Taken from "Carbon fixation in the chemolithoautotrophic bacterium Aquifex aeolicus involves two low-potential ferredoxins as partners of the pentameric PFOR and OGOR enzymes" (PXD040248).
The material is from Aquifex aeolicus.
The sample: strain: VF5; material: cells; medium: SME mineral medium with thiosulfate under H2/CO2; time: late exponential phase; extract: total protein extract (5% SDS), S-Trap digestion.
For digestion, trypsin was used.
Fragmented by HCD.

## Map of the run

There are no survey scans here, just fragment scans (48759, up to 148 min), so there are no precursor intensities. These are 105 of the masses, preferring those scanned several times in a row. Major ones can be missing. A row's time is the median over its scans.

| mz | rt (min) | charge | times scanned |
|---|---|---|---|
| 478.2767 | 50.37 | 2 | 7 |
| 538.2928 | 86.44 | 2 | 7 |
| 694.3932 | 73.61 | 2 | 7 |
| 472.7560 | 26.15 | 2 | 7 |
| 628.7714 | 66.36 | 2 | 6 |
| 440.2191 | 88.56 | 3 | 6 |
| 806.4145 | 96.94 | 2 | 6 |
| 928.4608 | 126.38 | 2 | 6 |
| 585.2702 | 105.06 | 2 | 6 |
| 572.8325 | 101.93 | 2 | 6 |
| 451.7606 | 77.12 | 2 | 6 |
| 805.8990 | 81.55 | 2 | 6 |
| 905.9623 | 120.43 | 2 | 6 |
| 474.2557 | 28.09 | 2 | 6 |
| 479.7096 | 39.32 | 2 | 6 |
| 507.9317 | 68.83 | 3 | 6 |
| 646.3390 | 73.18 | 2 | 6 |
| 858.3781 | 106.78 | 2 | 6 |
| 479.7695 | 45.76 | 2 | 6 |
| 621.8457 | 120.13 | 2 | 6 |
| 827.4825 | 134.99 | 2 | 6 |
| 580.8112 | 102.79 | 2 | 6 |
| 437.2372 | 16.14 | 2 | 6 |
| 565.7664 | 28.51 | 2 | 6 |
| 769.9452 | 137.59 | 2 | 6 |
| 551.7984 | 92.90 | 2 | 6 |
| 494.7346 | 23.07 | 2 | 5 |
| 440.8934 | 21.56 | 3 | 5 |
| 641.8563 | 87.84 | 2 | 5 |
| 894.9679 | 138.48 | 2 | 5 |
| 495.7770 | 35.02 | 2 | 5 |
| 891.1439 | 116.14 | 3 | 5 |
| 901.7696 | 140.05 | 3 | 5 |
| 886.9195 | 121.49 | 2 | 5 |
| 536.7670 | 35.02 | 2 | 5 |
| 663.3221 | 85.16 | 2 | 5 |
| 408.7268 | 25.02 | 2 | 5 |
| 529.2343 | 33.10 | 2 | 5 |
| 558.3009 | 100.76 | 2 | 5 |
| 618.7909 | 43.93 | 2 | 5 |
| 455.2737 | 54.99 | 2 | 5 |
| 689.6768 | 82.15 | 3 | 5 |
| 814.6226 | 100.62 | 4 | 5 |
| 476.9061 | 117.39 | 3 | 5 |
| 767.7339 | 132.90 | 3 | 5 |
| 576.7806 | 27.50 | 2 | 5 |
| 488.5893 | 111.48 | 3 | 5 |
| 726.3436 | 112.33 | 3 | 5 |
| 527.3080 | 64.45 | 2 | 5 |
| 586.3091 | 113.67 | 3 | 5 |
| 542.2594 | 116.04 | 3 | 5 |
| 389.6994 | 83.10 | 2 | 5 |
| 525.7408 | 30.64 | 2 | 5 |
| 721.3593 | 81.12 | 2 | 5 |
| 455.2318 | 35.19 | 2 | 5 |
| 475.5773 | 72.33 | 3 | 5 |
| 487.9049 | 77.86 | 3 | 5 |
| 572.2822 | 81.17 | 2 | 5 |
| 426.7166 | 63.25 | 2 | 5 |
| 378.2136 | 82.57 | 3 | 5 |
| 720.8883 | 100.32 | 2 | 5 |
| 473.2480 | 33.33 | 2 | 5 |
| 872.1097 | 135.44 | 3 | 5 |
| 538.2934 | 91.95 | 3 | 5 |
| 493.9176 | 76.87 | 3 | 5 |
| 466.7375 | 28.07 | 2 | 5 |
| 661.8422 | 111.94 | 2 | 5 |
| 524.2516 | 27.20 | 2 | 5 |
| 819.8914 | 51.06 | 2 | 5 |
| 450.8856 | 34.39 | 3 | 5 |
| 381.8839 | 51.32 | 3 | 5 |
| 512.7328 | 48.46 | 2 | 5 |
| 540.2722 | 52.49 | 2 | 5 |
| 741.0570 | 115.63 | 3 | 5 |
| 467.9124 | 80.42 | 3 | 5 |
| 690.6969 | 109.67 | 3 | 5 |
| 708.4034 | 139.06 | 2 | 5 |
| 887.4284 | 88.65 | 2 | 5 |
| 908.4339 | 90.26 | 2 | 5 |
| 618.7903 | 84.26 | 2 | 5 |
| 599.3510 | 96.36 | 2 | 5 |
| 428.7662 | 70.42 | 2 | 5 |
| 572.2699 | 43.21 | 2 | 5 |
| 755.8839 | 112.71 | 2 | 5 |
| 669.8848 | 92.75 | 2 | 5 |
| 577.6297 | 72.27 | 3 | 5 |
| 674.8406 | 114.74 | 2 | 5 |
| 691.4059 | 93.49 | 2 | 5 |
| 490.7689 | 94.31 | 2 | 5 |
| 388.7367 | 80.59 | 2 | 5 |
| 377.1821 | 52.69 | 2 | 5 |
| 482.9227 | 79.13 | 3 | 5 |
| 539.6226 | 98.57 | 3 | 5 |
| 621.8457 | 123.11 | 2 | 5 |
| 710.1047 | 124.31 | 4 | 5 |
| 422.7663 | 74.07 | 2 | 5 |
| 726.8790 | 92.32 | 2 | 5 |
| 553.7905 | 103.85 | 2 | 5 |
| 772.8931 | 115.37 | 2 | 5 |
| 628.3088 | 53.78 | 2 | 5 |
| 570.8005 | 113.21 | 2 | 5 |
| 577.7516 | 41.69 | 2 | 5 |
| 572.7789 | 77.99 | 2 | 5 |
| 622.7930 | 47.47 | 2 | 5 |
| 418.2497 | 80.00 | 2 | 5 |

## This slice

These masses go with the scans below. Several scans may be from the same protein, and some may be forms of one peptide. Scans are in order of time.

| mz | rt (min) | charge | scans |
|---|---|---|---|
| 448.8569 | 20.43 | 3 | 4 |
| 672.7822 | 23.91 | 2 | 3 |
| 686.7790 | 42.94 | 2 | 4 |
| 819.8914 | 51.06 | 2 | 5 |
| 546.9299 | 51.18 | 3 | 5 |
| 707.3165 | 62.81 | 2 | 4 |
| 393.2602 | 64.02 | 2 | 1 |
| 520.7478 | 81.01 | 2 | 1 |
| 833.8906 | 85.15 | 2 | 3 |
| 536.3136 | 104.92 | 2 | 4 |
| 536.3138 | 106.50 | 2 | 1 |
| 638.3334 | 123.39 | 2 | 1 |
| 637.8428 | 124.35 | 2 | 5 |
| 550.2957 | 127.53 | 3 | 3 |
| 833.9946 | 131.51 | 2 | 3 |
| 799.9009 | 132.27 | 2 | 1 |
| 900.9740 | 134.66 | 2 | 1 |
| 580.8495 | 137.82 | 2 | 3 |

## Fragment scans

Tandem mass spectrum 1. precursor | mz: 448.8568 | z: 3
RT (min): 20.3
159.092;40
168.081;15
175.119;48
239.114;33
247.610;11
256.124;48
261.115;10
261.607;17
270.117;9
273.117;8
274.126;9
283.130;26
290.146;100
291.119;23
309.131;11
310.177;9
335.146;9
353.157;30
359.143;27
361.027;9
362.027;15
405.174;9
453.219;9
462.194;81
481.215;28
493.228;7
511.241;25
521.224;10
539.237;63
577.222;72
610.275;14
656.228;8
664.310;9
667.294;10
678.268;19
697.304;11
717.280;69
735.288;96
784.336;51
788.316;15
Assignments:
175.119: y(1) +R
290.146: y(2) +D
405.174: y(3) +D
462.194: y(4) +G
577.222: y(5) +D
678.268: y(6) +T
735.288: y(7) +G
239.114: b(2) +HT
353.157: b(3) +N
539.237: b(4) +W
610.275: b(5) +A
667.294: b(6) +G
273.117: y(2)-NH3
717.280: y(7)-H2O
359.143: y(7)-H2O++
788.316: y(8)-H2O
335.146: b(3)-H2O
521.224: b(4)-H2O
261.115: b(4)-H2O++
261.607: b(4)-NH3++
511.241: a(4)
159.092: W immonium
What it could be:
- HTNWAGTDGDDR	confident, 99%

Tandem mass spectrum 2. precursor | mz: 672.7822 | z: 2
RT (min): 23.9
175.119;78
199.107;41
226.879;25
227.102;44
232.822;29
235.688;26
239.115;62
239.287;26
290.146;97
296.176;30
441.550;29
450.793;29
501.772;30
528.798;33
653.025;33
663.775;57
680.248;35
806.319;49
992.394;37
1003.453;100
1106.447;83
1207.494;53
Same neutral mass as scan 1, in a different charge state, but 4 min later. Recurring here: that scan's b(2), y(1) and y(2).
Assignments:
175.119: y(1) +R
290.146: y(2) +D
806.319: y(8)
992.394: y(9) +W
1106.447: y(10) +N
1207.494: y(11) +T
239.115: b(2) +HT
663.775: prec-H2O++
What it could be:
- HTNWAGTDGDDR	confident, 99%

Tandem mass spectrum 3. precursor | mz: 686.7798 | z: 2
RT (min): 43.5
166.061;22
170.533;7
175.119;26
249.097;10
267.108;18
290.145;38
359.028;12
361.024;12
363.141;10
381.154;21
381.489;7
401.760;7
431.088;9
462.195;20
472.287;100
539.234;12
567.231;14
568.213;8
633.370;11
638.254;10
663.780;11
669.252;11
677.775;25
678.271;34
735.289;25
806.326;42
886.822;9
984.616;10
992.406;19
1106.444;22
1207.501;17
Relative to scan 2, this peptide measures about 28.00 Da heavier. The peaks in common include scan 2's y(1), y(2), y(8), y(9), y(10) and y(11). Moved by the same mass: that scan's b(2) to 267.108.
Assignments:
175.119: y(1) +R
290.145: y(2) +D
462.195: y(4) +GD
678.271: y(6) +TD
735.289: y(7) +G
806.326: y(8) +A
992.406: y(9) +W
1106.444: y(10) +N
1207.501: y(11) +T
166.061: b(1) +[Formyl]-H
267.108: b(2) +T
381.154: b(3) +N
567.231: b(4) +W
249.097: b(2)-H2O
363.141: b(3)-H2O
539.234: a(4)
677.775: prec-H2O++
What it could be:
- [Formyl]-HTNWAGTDGDDR	fairly confident, 90%

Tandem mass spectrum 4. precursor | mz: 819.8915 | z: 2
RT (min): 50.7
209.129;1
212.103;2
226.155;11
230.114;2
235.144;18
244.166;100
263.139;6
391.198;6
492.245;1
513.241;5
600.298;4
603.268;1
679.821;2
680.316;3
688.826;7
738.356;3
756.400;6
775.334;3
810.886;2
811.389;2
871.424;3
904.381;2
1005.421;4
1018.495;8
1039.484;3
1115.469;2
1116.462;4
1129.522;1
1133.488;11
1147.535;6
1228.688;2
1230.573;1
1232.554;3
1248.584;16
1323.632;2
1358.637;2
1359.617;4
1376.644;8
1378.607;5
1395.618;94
Assignments:
244.166: y(2) +PK
600.298: y(6)
756.400: y(7) +R
871.424: y(8) +D
1018.495: y(9) +F
1147.535: y(10) +E
1248.584: y(11) +T
1376.644: y(12) +Q
688.826: y(12)++
738.356: y(13)++ +V
263.139: b(2) +YV
391.198: b(3) +Q
492.245: b(4) +T
1039.484: b(8)
1395.618: b(12)
226.155: y(2)-H2O
1129.522: y(10)-H2O
1230.573: y(11)-H2O
1358.637: y(12)-H2O
1359.617: y(12)-NH3
679.821: y(12)-H2O++
680.316: y(12)-NH3++
235.144: a(2)
810.886: prec-H2O++
212.103: internal QT-H2O
230.114: internal QT
811.389: prec-H2O++ isotope
What it could be:
- YVQTEFDRPGSDPK	confident, 99%

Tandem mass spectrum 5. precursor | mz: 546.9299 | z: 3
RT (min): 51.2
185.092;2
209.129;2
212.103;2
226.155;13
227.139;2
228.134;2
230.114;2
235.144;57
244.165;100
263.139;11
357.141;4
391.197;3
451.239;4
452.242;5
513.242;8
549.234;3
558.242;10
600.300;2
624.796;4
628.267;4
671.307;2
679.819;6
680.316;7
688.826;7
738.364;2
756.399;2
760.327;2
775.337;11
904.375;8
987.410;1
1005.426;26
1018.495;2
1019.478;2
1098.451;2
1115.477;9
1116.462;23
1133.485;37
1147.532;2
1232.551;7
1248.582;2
The same neutral mass as scan 4, at another charge and at about the same time. Recurring here: that scan's y(2), y(6), y(7), y(9), y(10), y(11), y(12)++ and y(13)++.
Assignments:
244.165: y(2) +PK
600.300: y(6)
756.399: y(7) +R
1018.495: y(9) +FD
1147.532: y(10) +E
1248.582: y(11) +T
624.796: y(11)++
688.826: y(12)++ +Q
738.364: y(13)++ +V
263.139: b(2) +YV
391.197: b(3) +Q
226.155: y(2)-H2O
227.139: y(2)-NH3
679.819: y(12)-H2O++
680.316: y(12)-NH3++
235.144: a(2)
212.103: internal QT-H2O
228.134: internal VQ
230.114: internal QT
357.141: internal PGSD
What it could be:
- YVQTEFDRPGSDPK	confident, 99%

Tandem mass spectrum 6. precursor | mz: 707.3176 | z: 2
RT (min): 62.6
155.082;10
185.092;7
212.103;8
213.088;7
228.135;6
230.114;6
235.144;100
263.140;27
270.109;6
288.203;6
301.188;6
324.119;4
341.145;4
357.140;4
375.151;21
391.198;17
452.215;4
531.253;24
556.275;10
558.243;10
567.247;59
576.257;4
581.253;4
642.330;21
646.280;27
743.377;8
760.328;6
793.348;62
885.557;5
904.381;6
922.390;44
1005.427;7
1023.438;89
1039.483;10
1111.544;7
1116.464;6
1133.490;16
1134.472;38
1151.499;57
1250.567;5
Relative to scan 5, the neutral mass is about 225.15 Da lighter. Recurring here: scan 5's b(2) and b(3). Moved by the same mass: scan 5's y(6) to 375.151 (y(4) here), y(7) to 531.253 (y(5) here), y(9) to 793.348 (y(7) here), y(10) to 922.390 (y(8) here), y(11) to 1023.438 (y(9) here).
Assignments:
375.151: y(4)
531.253: y(5) +R
646.280: y(6) +D
793.348: y(7) +F
922.390: y(8) +E
1023.438: y(9) +T
1151.499: y(10) +Q
576.257: y(10)++
1250.567: y(11) +V
263.140: b(2) +YV
391.198: b(3) +Q
1039.483: b(8)
357.140: y(4)-H2O
904.381: y(8)-H2O
1005.427: y(9)-H2O
1133.490: y(10)-H2O
1134.472: y(10)-NH3
567.247: y(10)-H2O++
235.144: a(2)
155.082: internal PG
212.103: internal QT-H2O
228.135: internal VQ
230.114: internal QT
What it could be:
- YVQTEFDRPGSD	confident, 99%

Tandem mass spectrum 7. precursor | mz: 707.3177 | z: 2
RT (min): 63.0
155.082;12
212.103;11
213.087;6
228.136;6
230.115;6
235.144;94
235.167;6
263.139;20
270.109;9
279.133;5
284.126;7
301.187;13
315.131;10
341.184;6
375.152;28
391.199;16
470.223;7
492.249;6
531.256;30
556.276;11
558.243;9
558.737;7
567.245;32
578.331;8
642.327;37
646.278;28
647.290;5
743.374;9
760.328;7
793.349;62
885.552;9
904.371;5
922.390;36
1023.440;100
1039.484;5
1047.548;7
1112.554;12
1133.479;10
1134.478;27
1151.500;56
Same precursor as scan 6 and at about the same time. The peaks in common include that scan's b(8), y(4), y(5), y(6), y(7), y(8), y(9) and y(10).
Assignments:
375.152: y(4)
531.256: y(5) +R
646.278: y(6) +D
793.349: y(7) +F
922.390: y(8) +E
1023.440: y(9) +T
1151.500: y(10) +Q
263.139: b(2) +YV
391.199: b(3) +Q
492.249: b(4) +T
1039.484: b(8)
315.131: y(6)-NH3++
904.371: y(8)-H2O
1133.479: y(10)-H2O
1134.478: y(10)-NH3
567.245: y(10)-H2O++
235.144: a(2)
155.082: internal PG
212.103: internal QT-H2O
228.136: internal VQ
230.115: internal QT
What it could be:
- YVQTEFDRPGSD	confident, 99%

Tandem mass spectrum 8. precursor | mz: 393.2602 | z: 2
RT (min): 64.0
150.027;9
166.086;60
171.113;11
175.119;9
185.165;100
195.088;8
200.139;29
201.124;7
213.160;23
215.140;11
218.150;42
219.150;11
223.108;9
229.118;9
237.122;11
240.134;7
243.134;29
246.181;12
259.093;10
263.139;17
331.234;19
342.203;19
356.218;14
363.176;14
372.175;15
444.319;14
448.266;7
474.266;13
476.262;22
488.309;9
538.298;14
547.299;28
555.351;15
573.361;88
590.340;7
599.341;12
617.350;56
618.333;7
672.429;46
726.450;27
Assignments:
218.150: y(2) +AK
331.234: y(3) +I
444.319: y(4) +L
573.361: y(5) +E
672.429: y(6) +V
213.160: b(2) +LV
342.203: b(3) +E
200.139: y(2)-H2O
201.124: y(2)-NH3
555.351: y(5)-H2O
185.165: a(2)
215.140: internal EL-CO
229.118: internal VE
243.134: internal EL
356.218: internal ELI
What it could be:
- LVELIAK	confident, 99%

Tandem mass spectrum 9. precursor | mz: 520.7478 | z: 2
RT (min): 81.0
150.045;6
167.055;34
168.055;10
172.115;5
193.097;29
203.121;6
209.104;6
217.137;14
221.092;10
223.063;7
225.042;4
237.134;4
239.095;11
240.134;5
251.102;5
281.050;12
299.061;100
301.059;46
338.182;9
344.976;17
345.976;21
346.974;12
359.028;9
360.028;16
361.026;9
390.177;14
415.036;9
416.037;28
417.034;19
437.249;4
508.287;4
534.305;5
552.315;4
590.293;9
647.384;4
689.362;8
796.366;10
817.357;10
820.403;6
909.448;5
Assignments:
796.366: y(6)
909.448: y(7) +L
390.177: y(6)-NH3++
217.137: a(2)
What it could be:
- MLDQMFQK	fairly confident, 90%

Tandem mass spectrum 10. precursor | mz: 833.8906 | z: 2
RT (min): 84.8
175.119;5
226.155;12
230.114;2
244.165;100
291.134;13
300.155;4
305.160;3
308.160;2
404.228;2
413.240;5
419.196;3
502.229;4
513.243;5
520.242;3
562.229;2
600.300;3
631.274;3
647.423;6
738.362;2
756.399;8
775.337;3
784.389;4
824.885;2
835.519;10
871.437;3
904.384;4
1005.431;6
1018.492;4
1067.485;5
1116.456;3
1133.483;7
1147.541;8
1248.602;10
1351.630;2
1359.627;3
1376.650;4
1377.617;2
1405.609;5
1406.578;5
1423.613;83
Compared with scan 4, the neutral mass is about 28.00 Da heavier. Recurring here: that scan's y(6), y(7), y(8), y(9), y(10), y(11), y(12) and y(13)++. Moved by the same mass: that scan's b(2) to 291.134, b(3) to 419.196, b(4) to 520.242, b(8) to 1067.485, b(12) to 1423.613.
Assignments:
244.165: y(2) +PK
600.300: y(6)
756.399: y(7) +R
871.437: y(8) +D
1018.492: y(9) +F
1147.541: y(10) +E
1248.602: y(11) +T
1376.650: y(12) +Q
738.362: y(13)++ +V
291.134: b(2) +[Formyl]-YV
419.196: b(3) +Q
520.242: b(4) +T
1067.485: b(8)
1423.613: b(12)
226.155: y(2)-H2O
1359.627: y(12)-NH3
502.229: b(4)-H2O
631.274: b(5)-H2O
1405.609: b(12)-H2O
1406.578: b(12)-NH3
824.885: prec-H2O++
230.114: internal QT
What it could be:
- [Formyl]-YVQTEFDRPGSDPK	fairly confident, 85%
- none of these	doubtful, 15%

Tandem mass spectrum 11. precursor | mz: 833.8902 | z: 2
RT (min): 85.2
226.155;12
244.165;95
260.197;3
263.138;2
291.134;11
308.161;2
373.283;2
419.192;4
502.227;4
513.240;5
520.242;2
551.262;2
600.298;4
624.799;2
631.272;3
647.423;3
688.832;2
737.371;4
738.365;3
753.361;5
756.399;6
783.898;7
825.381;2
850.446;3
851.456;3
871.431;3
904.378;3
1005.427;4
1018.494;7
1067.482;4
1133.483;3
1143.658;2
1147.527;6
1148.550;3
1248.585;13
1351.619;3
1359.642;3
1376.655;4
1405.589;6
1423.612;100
Same precursor as scan 10 and at about the same time. Shared peaks include that scan's y(6), y(7), y(8), y(9), y(10), y(11), y(12) and y(13)++.
Assignments:
244.165: y(2) +PK
600.298: y(6)
756.399: y(7) +R
871.431: y(8) +D
1018.494: y(9) +F
1147.527: y(10) +E
1248.585: y(11) +T
624.799: y(11)++
1376.655: y(12) +Q
688.832: y(12)++
738.365: y(13)++ +V
291.134: b(2) +[Formyl]-YV
419.192: b(3) +Q
520.242: b(4) +T
1067.482: b(8)
1423.612: b(12)
226.155: y(2)-H2O
502.227: b(4)-H2O
631.272: b(5)-H2O
1405.589: b(12)-H2O
263.138: a(2)
825.381: prec-NH3++
What it could be:
- [Formyl]-YVQTEFDRPGSDPK	fairly confident, 85%
- none of these	doubtful, 15%

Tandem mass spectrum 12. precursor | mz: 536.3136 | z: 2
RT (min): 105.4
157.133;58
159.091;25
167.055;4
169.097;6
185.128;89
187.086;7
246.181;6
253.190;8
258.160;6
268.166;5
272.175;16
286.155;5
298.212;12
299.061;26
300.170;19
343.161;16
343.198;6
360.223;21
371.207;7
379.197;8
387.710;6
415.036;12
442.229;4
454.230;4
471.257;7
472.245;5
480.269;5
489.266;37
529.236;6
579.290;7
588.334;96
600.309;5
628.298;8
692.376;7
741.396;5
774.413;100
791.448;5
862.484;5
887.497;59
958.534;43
Assignments:
246.181: y(2) +VK
360.223: y(3) +N
489.266: y(4) +E
588.334: y(5) +V
774.413: y(6) +W
387.710: y(6)++
887.497: y(7) +L
958.534: y(8) +A
185.128: b(2) +IA
298.212: b(3) +L
343.198: y(3)-NH3
471.257: y(4)-H2O
286.155: y(5)-NH3++
379.197: y(6)-NH3++
157.133: a(2)
272.175: internal LW-CO
300.170: internal LW
343.161: internal VEN
371.207: internal ALW
442.229: internal VENV
529.236: internal WVEN
159.091: W immonium
What it could be:
- IALWVENVK	confident, 99%

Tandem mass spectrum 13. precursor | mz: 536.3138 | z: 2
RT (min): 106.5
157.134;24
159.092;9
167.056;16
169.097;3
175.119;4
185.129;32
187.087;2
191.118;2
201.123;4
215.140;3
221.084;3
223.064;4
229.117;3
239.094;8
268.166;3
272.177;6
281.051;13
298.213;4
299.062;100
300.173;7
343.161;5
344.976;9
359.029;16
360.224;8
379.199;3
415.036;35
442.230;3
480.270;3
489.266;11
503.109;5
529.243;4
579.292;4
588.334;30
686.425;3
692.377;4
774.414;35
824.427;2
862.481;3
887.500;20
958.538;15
Same precursor as scan 12. Shared peaks include scan 12's b(2), b(3), y(3), y(4), y(5), y(6), y(7) and y(8).
Assignments:
360.224: y(3) +NVK
489.266: y(4) +E
588.334: y(5) +V
774.414: y(6) +W
887.500: y(7) +L
958.538: y(8) +A
185.129: b(2) +IA
298.213: b(3) +L
379.199: y(6)-NH3++
157.134: a(2)
201.123: internal VE-CO
229.117: internal VE
272.177: internal LW-CO
300.173: internal LW
343.161: internal VEN
442.230: internal VENV
529.243: internal WVEN
159.092: W immonium
What it could be:
- IALWVENVK	confident, 99%

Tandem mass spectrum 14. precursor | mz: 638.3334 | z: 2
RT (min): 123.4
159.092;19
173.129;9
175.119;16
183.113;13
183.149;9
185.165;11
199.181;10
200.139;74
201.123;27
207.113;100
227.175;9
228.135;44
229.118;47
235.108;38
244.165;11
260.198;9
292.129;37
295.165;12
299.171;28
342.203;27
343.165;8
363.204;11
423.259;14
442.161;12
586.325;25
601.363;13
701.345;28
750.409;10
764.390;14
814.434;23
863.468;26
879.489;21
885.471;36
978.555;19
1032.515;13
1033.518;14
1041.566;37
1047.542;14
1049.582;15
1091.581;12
Assignments:
260.198: y(2) +IK
423.259: y(3) +Y
586.325: y(4) +Y
701.345: y(5) +N[Deamidated]
814.434: y(6) +I
885.471: y(7) +A
1041.566: y(9) +GV
235.108: b(2) +SF
292.129: b(3) +G
207.113: a(2)
228.135: internal GVA
442.161: internal N[Deamidated]YY
What it could be:
- SFGVAIN[Deamidated]YYIK	confident, 99%

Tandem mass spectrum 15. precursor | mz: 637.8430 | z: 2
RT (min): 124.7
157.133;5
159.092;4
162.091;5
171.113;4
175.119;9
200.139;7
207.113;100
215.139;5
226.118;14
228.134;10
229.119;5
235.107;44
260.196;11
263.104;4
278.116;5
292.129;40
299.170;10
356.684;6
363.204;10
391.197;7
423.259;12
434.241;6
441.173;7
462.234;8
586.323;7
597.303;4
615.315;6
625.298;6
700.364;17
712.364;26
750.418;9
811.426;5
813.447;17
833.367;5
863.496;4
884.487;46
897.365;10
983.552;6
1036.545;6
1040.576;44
Compared with scan 14, this peptide measures about 0.98 Da lighter. Shared peaks include scan 14's b(2), b(3), y(2), y(3) and y(4). Shifted by that mass: that scan's y(5) to 700.364, y(6) to 813.447, y(7) to 884.487, y(9) to 1040.576.
Assignments:
260.196: y(2) +IK
423.259: y(3) +Y
586.323: y(4) +Y
700.364: y(5) +N
813.447: y(6) +I
884.487: y(7) +A
983.552: y(8) +V
1040.576: y(9) +G
235.107: b(2) +SF
292.129: b(3) +G
391.197: b(4) +V
462.234: b(5) +A
207.113: a(2)
363.204: a(4)
434.241: a(5)
171.113: internal VA
200.139: internal IN-CO
228.134: internal IN
278.116: internal NY
299.170: internal AIN
441.173: internal NYY
What it could be:
- SFGVAINYYIK	confident, 99%

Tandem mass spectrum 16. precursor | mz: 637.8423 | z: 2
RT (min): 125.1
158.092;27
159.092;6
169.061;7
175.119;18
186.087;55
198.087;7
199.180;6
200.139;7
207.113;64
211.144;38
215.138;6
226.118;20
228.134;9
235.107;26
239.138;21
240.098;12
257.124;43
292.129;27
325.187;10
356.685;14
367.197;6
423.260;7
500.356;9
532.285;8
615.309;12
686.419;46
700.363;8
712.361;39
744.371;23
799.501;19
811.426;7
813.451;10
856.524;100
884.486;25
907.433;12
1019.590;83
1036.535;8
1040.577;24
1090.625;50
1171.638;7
Same precursor as scan 15 and at about the same time. The peaks in common include that scan's b(2), b(3), y(3), y(5), y(6), y(7) and y(9).
Assignments:
423.260: y(3) +YIK
700.363: y(5) +NY
813.451: y(6) +I
884.486: y(7) +A
1040.577: y(9) +GV
235.107: b(2) +SF
292.129: b(3) +G
207.113: a(2)
228.134: internal GVA
What it could be:
- SFGVAINYYIK	confident, 99%

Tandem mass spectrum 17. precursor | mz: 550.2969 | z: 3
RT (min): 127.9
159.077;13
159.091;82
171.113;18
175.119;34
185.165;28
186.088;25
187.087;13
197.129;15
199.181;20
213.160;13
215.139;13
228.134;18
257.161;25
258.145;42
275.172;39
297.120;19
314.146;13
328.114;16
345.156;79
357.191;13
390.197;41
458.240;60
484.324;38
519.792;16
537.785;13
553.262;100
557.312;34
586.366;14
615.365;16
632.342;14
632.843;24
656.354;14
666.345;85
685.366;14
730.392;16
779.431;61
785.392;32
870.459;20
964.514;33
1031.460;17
Assignments:
275.172: y(2) +QK
390.197: y(3) +D
553.262: y(4) +Y
666.345: y(5) +L
779.431: y(6) +L
964.514: y(8) +GQ
159.077: b(2) +TG
345.156: b(3) +W
458.240: b(4) +L
557.312: b(5) +V
685.366: b(6) +Q
257.161: y(2)-H2O
258.145: y(2)-NH3
187.087: y(3)-NH3++
537.785: y(9)-H2O++
185.165: internal LV-CO
186.088: internal QG
213.160: internal LV
228.134: internal VQ
314.146: internal QGQ
357.191: internal GWL
159.091: W immonium
What it could be:
- TGWLVQGQLLYDQK	confident, 99%
Probable second peptide in the scan: RIEWAEMDMPVLR (3+), giving y(1) 175.119, y(4) 484.324, y(5) 615.365, b(5) 656.354, y(6) 730.392, b(6) 785.392, b(8) 1031.460

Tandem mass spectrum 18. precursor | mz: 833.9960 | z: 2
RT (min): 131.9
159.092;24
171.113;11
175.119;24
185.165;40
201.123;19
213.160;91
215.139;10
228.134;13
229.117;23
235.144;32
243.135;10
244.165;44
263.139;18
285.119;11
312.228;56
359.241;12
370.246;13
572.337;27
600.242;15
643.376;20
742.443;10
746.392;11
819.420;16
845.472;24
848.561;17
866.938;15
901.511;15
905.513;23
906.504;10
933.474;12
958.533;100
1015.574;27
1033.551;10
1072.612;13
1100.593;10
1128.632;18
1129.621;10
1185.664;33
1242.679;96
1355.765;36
Assignments:
175.119: y(1) +R
359.241: y(3) +AL
901.511: y(9)
958.533: y(10) +G
1128.632: y(12) +GI
1185.664: y(13) +G
1242.679: y(14) +G
1355.765: y(15) +L
213.160: b(2) +VL
312.228: b(3) +V
185.165: a(2)
171.113: internal LG
228.134: internal LGG
What it could be:
- VLVLGGGIGGTEAAIALR	confident, 99%

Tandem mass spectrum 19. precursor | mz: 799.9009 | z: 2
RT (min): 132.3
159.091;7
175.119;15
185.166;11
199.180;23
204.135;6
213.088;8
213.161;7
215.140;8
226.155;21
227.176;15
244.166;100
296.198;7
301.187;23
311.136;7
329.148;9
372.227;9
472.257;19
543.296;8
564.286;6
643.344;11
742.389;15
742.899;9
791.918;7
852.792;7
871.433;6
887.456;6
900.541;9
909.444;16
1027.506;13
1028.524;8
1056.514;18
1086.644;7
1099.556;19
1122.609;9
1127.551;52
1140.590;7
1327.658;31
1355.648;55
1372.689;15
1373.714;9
Assignments:
244.166: y(2) +PK
472.257: y(4) +PM
543.296: y(5) +A
1327.658: y(11)
742.389: y(12)++ +R
909.444: b(7)
1056.514: b(8) +F
1127.551: b(9) +A
564.286: b(9)++
1355.648: b(11) +PM
226.155: y(2)-H2O
1028.524: a(8)
1099.556: a(9)
215.140: internal LT
What it could be:
- DRFELTFFAPMPK	fairly confident, 90%

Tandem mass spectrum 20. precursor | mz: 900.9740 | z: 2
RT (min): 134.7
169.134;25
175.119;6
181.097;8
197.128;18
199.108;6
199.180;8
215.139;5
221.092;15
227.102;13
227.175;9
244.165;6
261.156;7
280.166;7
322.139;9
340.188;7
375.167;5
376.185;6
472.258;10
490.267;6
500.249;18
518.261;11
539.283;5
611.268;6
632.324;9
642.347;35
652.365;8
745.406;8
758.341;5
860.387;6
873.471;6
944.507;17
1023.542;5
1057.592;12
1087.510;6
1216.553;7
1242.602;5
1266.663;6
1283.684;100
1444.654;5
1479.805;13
Assignments:
261.156: y(2) +NK
632.324: y(5) +LEE
745.406: y(6) +I
873.471: y(7) +Q
944.507: y(8) +A
1057.592: y(9) +I
1283.684: y(11) +PE
642.347: y(11)++
1479.805: y(13) +PV
221.092: b(2) +YG
322.139: b(3) +T
518.261: b(5) +PV
1266.663: y(11)-NH3
500.249: b(5)-H2O
490.267: a(5)
169.134: internal PV-CO
181.097: internal TP-H2O
197.128: internal PV
199.108: internal TP
199.180: internal IL-CO
227.102: internal PE
227.175: internal IL
340.188: internal PEI
539.283: internal PEIAQ
652.365: internal PEIAQI
What it could be:
- YGTPVPEIAQILEENK	confident, 99%

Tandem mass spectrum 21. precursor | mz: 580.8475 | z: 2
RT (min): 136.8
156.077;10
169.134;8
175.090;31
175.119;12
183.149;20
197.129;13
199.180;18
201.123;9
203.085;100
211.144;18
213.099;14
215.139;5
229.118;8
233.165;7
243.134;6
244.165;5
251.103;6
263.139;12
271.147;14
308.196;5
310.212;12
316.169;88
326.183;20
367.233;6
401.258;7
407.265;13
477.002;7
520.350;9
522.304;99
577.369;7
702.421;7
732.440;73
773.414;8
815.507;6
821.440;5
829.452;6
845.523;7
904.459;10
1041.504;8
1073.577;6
Assignments:
156.077: y(1) +H
213.099: y(2) +G
326.183: y(3) +L
522.304: y(5) +PV
732.440: y(7) +PI
845.523: y(8) +I
203.085: b(2) +AM
316.169: b(3) +L
175.090: a(2)
169.134: internal PV-CO
183.149: internal IP-CO
197.129: internal PV
211.144: internal IP
308.196: internal PIP
310.212: internal IPV
367.233: internal PVLG
407.265: internal PIPV
520.350: internal PIPVL
577.369: internal PIPVLG
What it could be:
- AMLIPIPVLGH	confident, 99%

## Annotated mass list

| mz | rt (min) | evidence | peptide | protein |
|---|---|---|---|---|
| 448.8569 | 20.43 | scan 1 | HTNWAGTDGDDR | Porin (O67714) |
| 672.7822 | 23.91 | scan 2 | HTNWAGTDGDDR | Porin (O67714) |
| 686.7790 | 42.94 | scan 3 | [Formyl]-HTNWAGTDGDDR | Porin (O67714) |
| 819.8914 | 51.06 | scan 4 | YVQTEFDRPGSDPK | Porin (O67714) |
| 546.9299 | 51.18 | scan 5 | YVQTEFDRPGSDPK | Porin (O67714) |
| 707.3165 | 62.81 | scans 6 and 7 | YVQTEFDRPGSD | Porin (O67714) |
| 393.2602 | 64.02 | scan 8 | LVELIAK | FAD/NAD(P)-binding domain-containing protein (O66978) |
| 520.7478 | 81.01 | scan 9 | MLDQMFQK | FAD/NAD(P)-binding domain-containing protein (O66978) |
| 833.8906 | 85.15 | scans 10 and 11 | [Formyl]-YVQTEFDRPGSDPK | Porin (O67714) |
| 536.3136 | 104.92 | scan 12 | IALWVENVK | Porin (O67714) |
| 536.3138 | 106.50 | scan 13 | IALWVENVK | Porin (O67714) |
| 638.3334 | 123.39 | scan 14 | SFGVAIN[Deamidated]YYIK | Porin (O67714) |
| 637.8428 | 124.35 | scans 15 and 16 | SFGVAINYYIK | Porin (O67714) |
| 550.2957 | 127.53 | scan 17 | TGWLVQGQLLYDQK | Porin (O67714) |
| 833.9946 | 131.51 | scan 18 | VLVLGGGIGGTEAAIALR | FAD/NAD(P)-binding domain-containing protein (O66978) |
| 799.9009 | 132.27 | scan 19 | DRFELTFFAPMPK | FAD/NAD(P)-binding domain-containing protein (O66978) |
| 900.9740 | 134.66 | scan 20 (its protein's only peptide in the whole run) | YGTPVPEIAQILEENK | mltG (rests on one peptide) |
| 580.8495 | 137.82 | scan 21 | AMLIPIPVLGH | FAD/NAD(P)-binding domain-containing protein (O66978) |

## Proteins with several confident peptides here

- Scans 1, 2, 3, 4, 5, 6, 7, 10, 11, 12, 13, 14, 15, 16 and 17: 6 peptides of Porin (aq_1862, O67714). These scans cover residues 284-309, 321-334, 337-347 and 353-361 of its 385 residues.
- Scans 8, 9, 18, 19 and 21: 5 peptides of FAD/NAD(P)-binding domain-containing protein (aq_788, O66978). These scans cover residues 4-21, 133-139, 181-193, 205-212 and 357-367 of its 389 residues.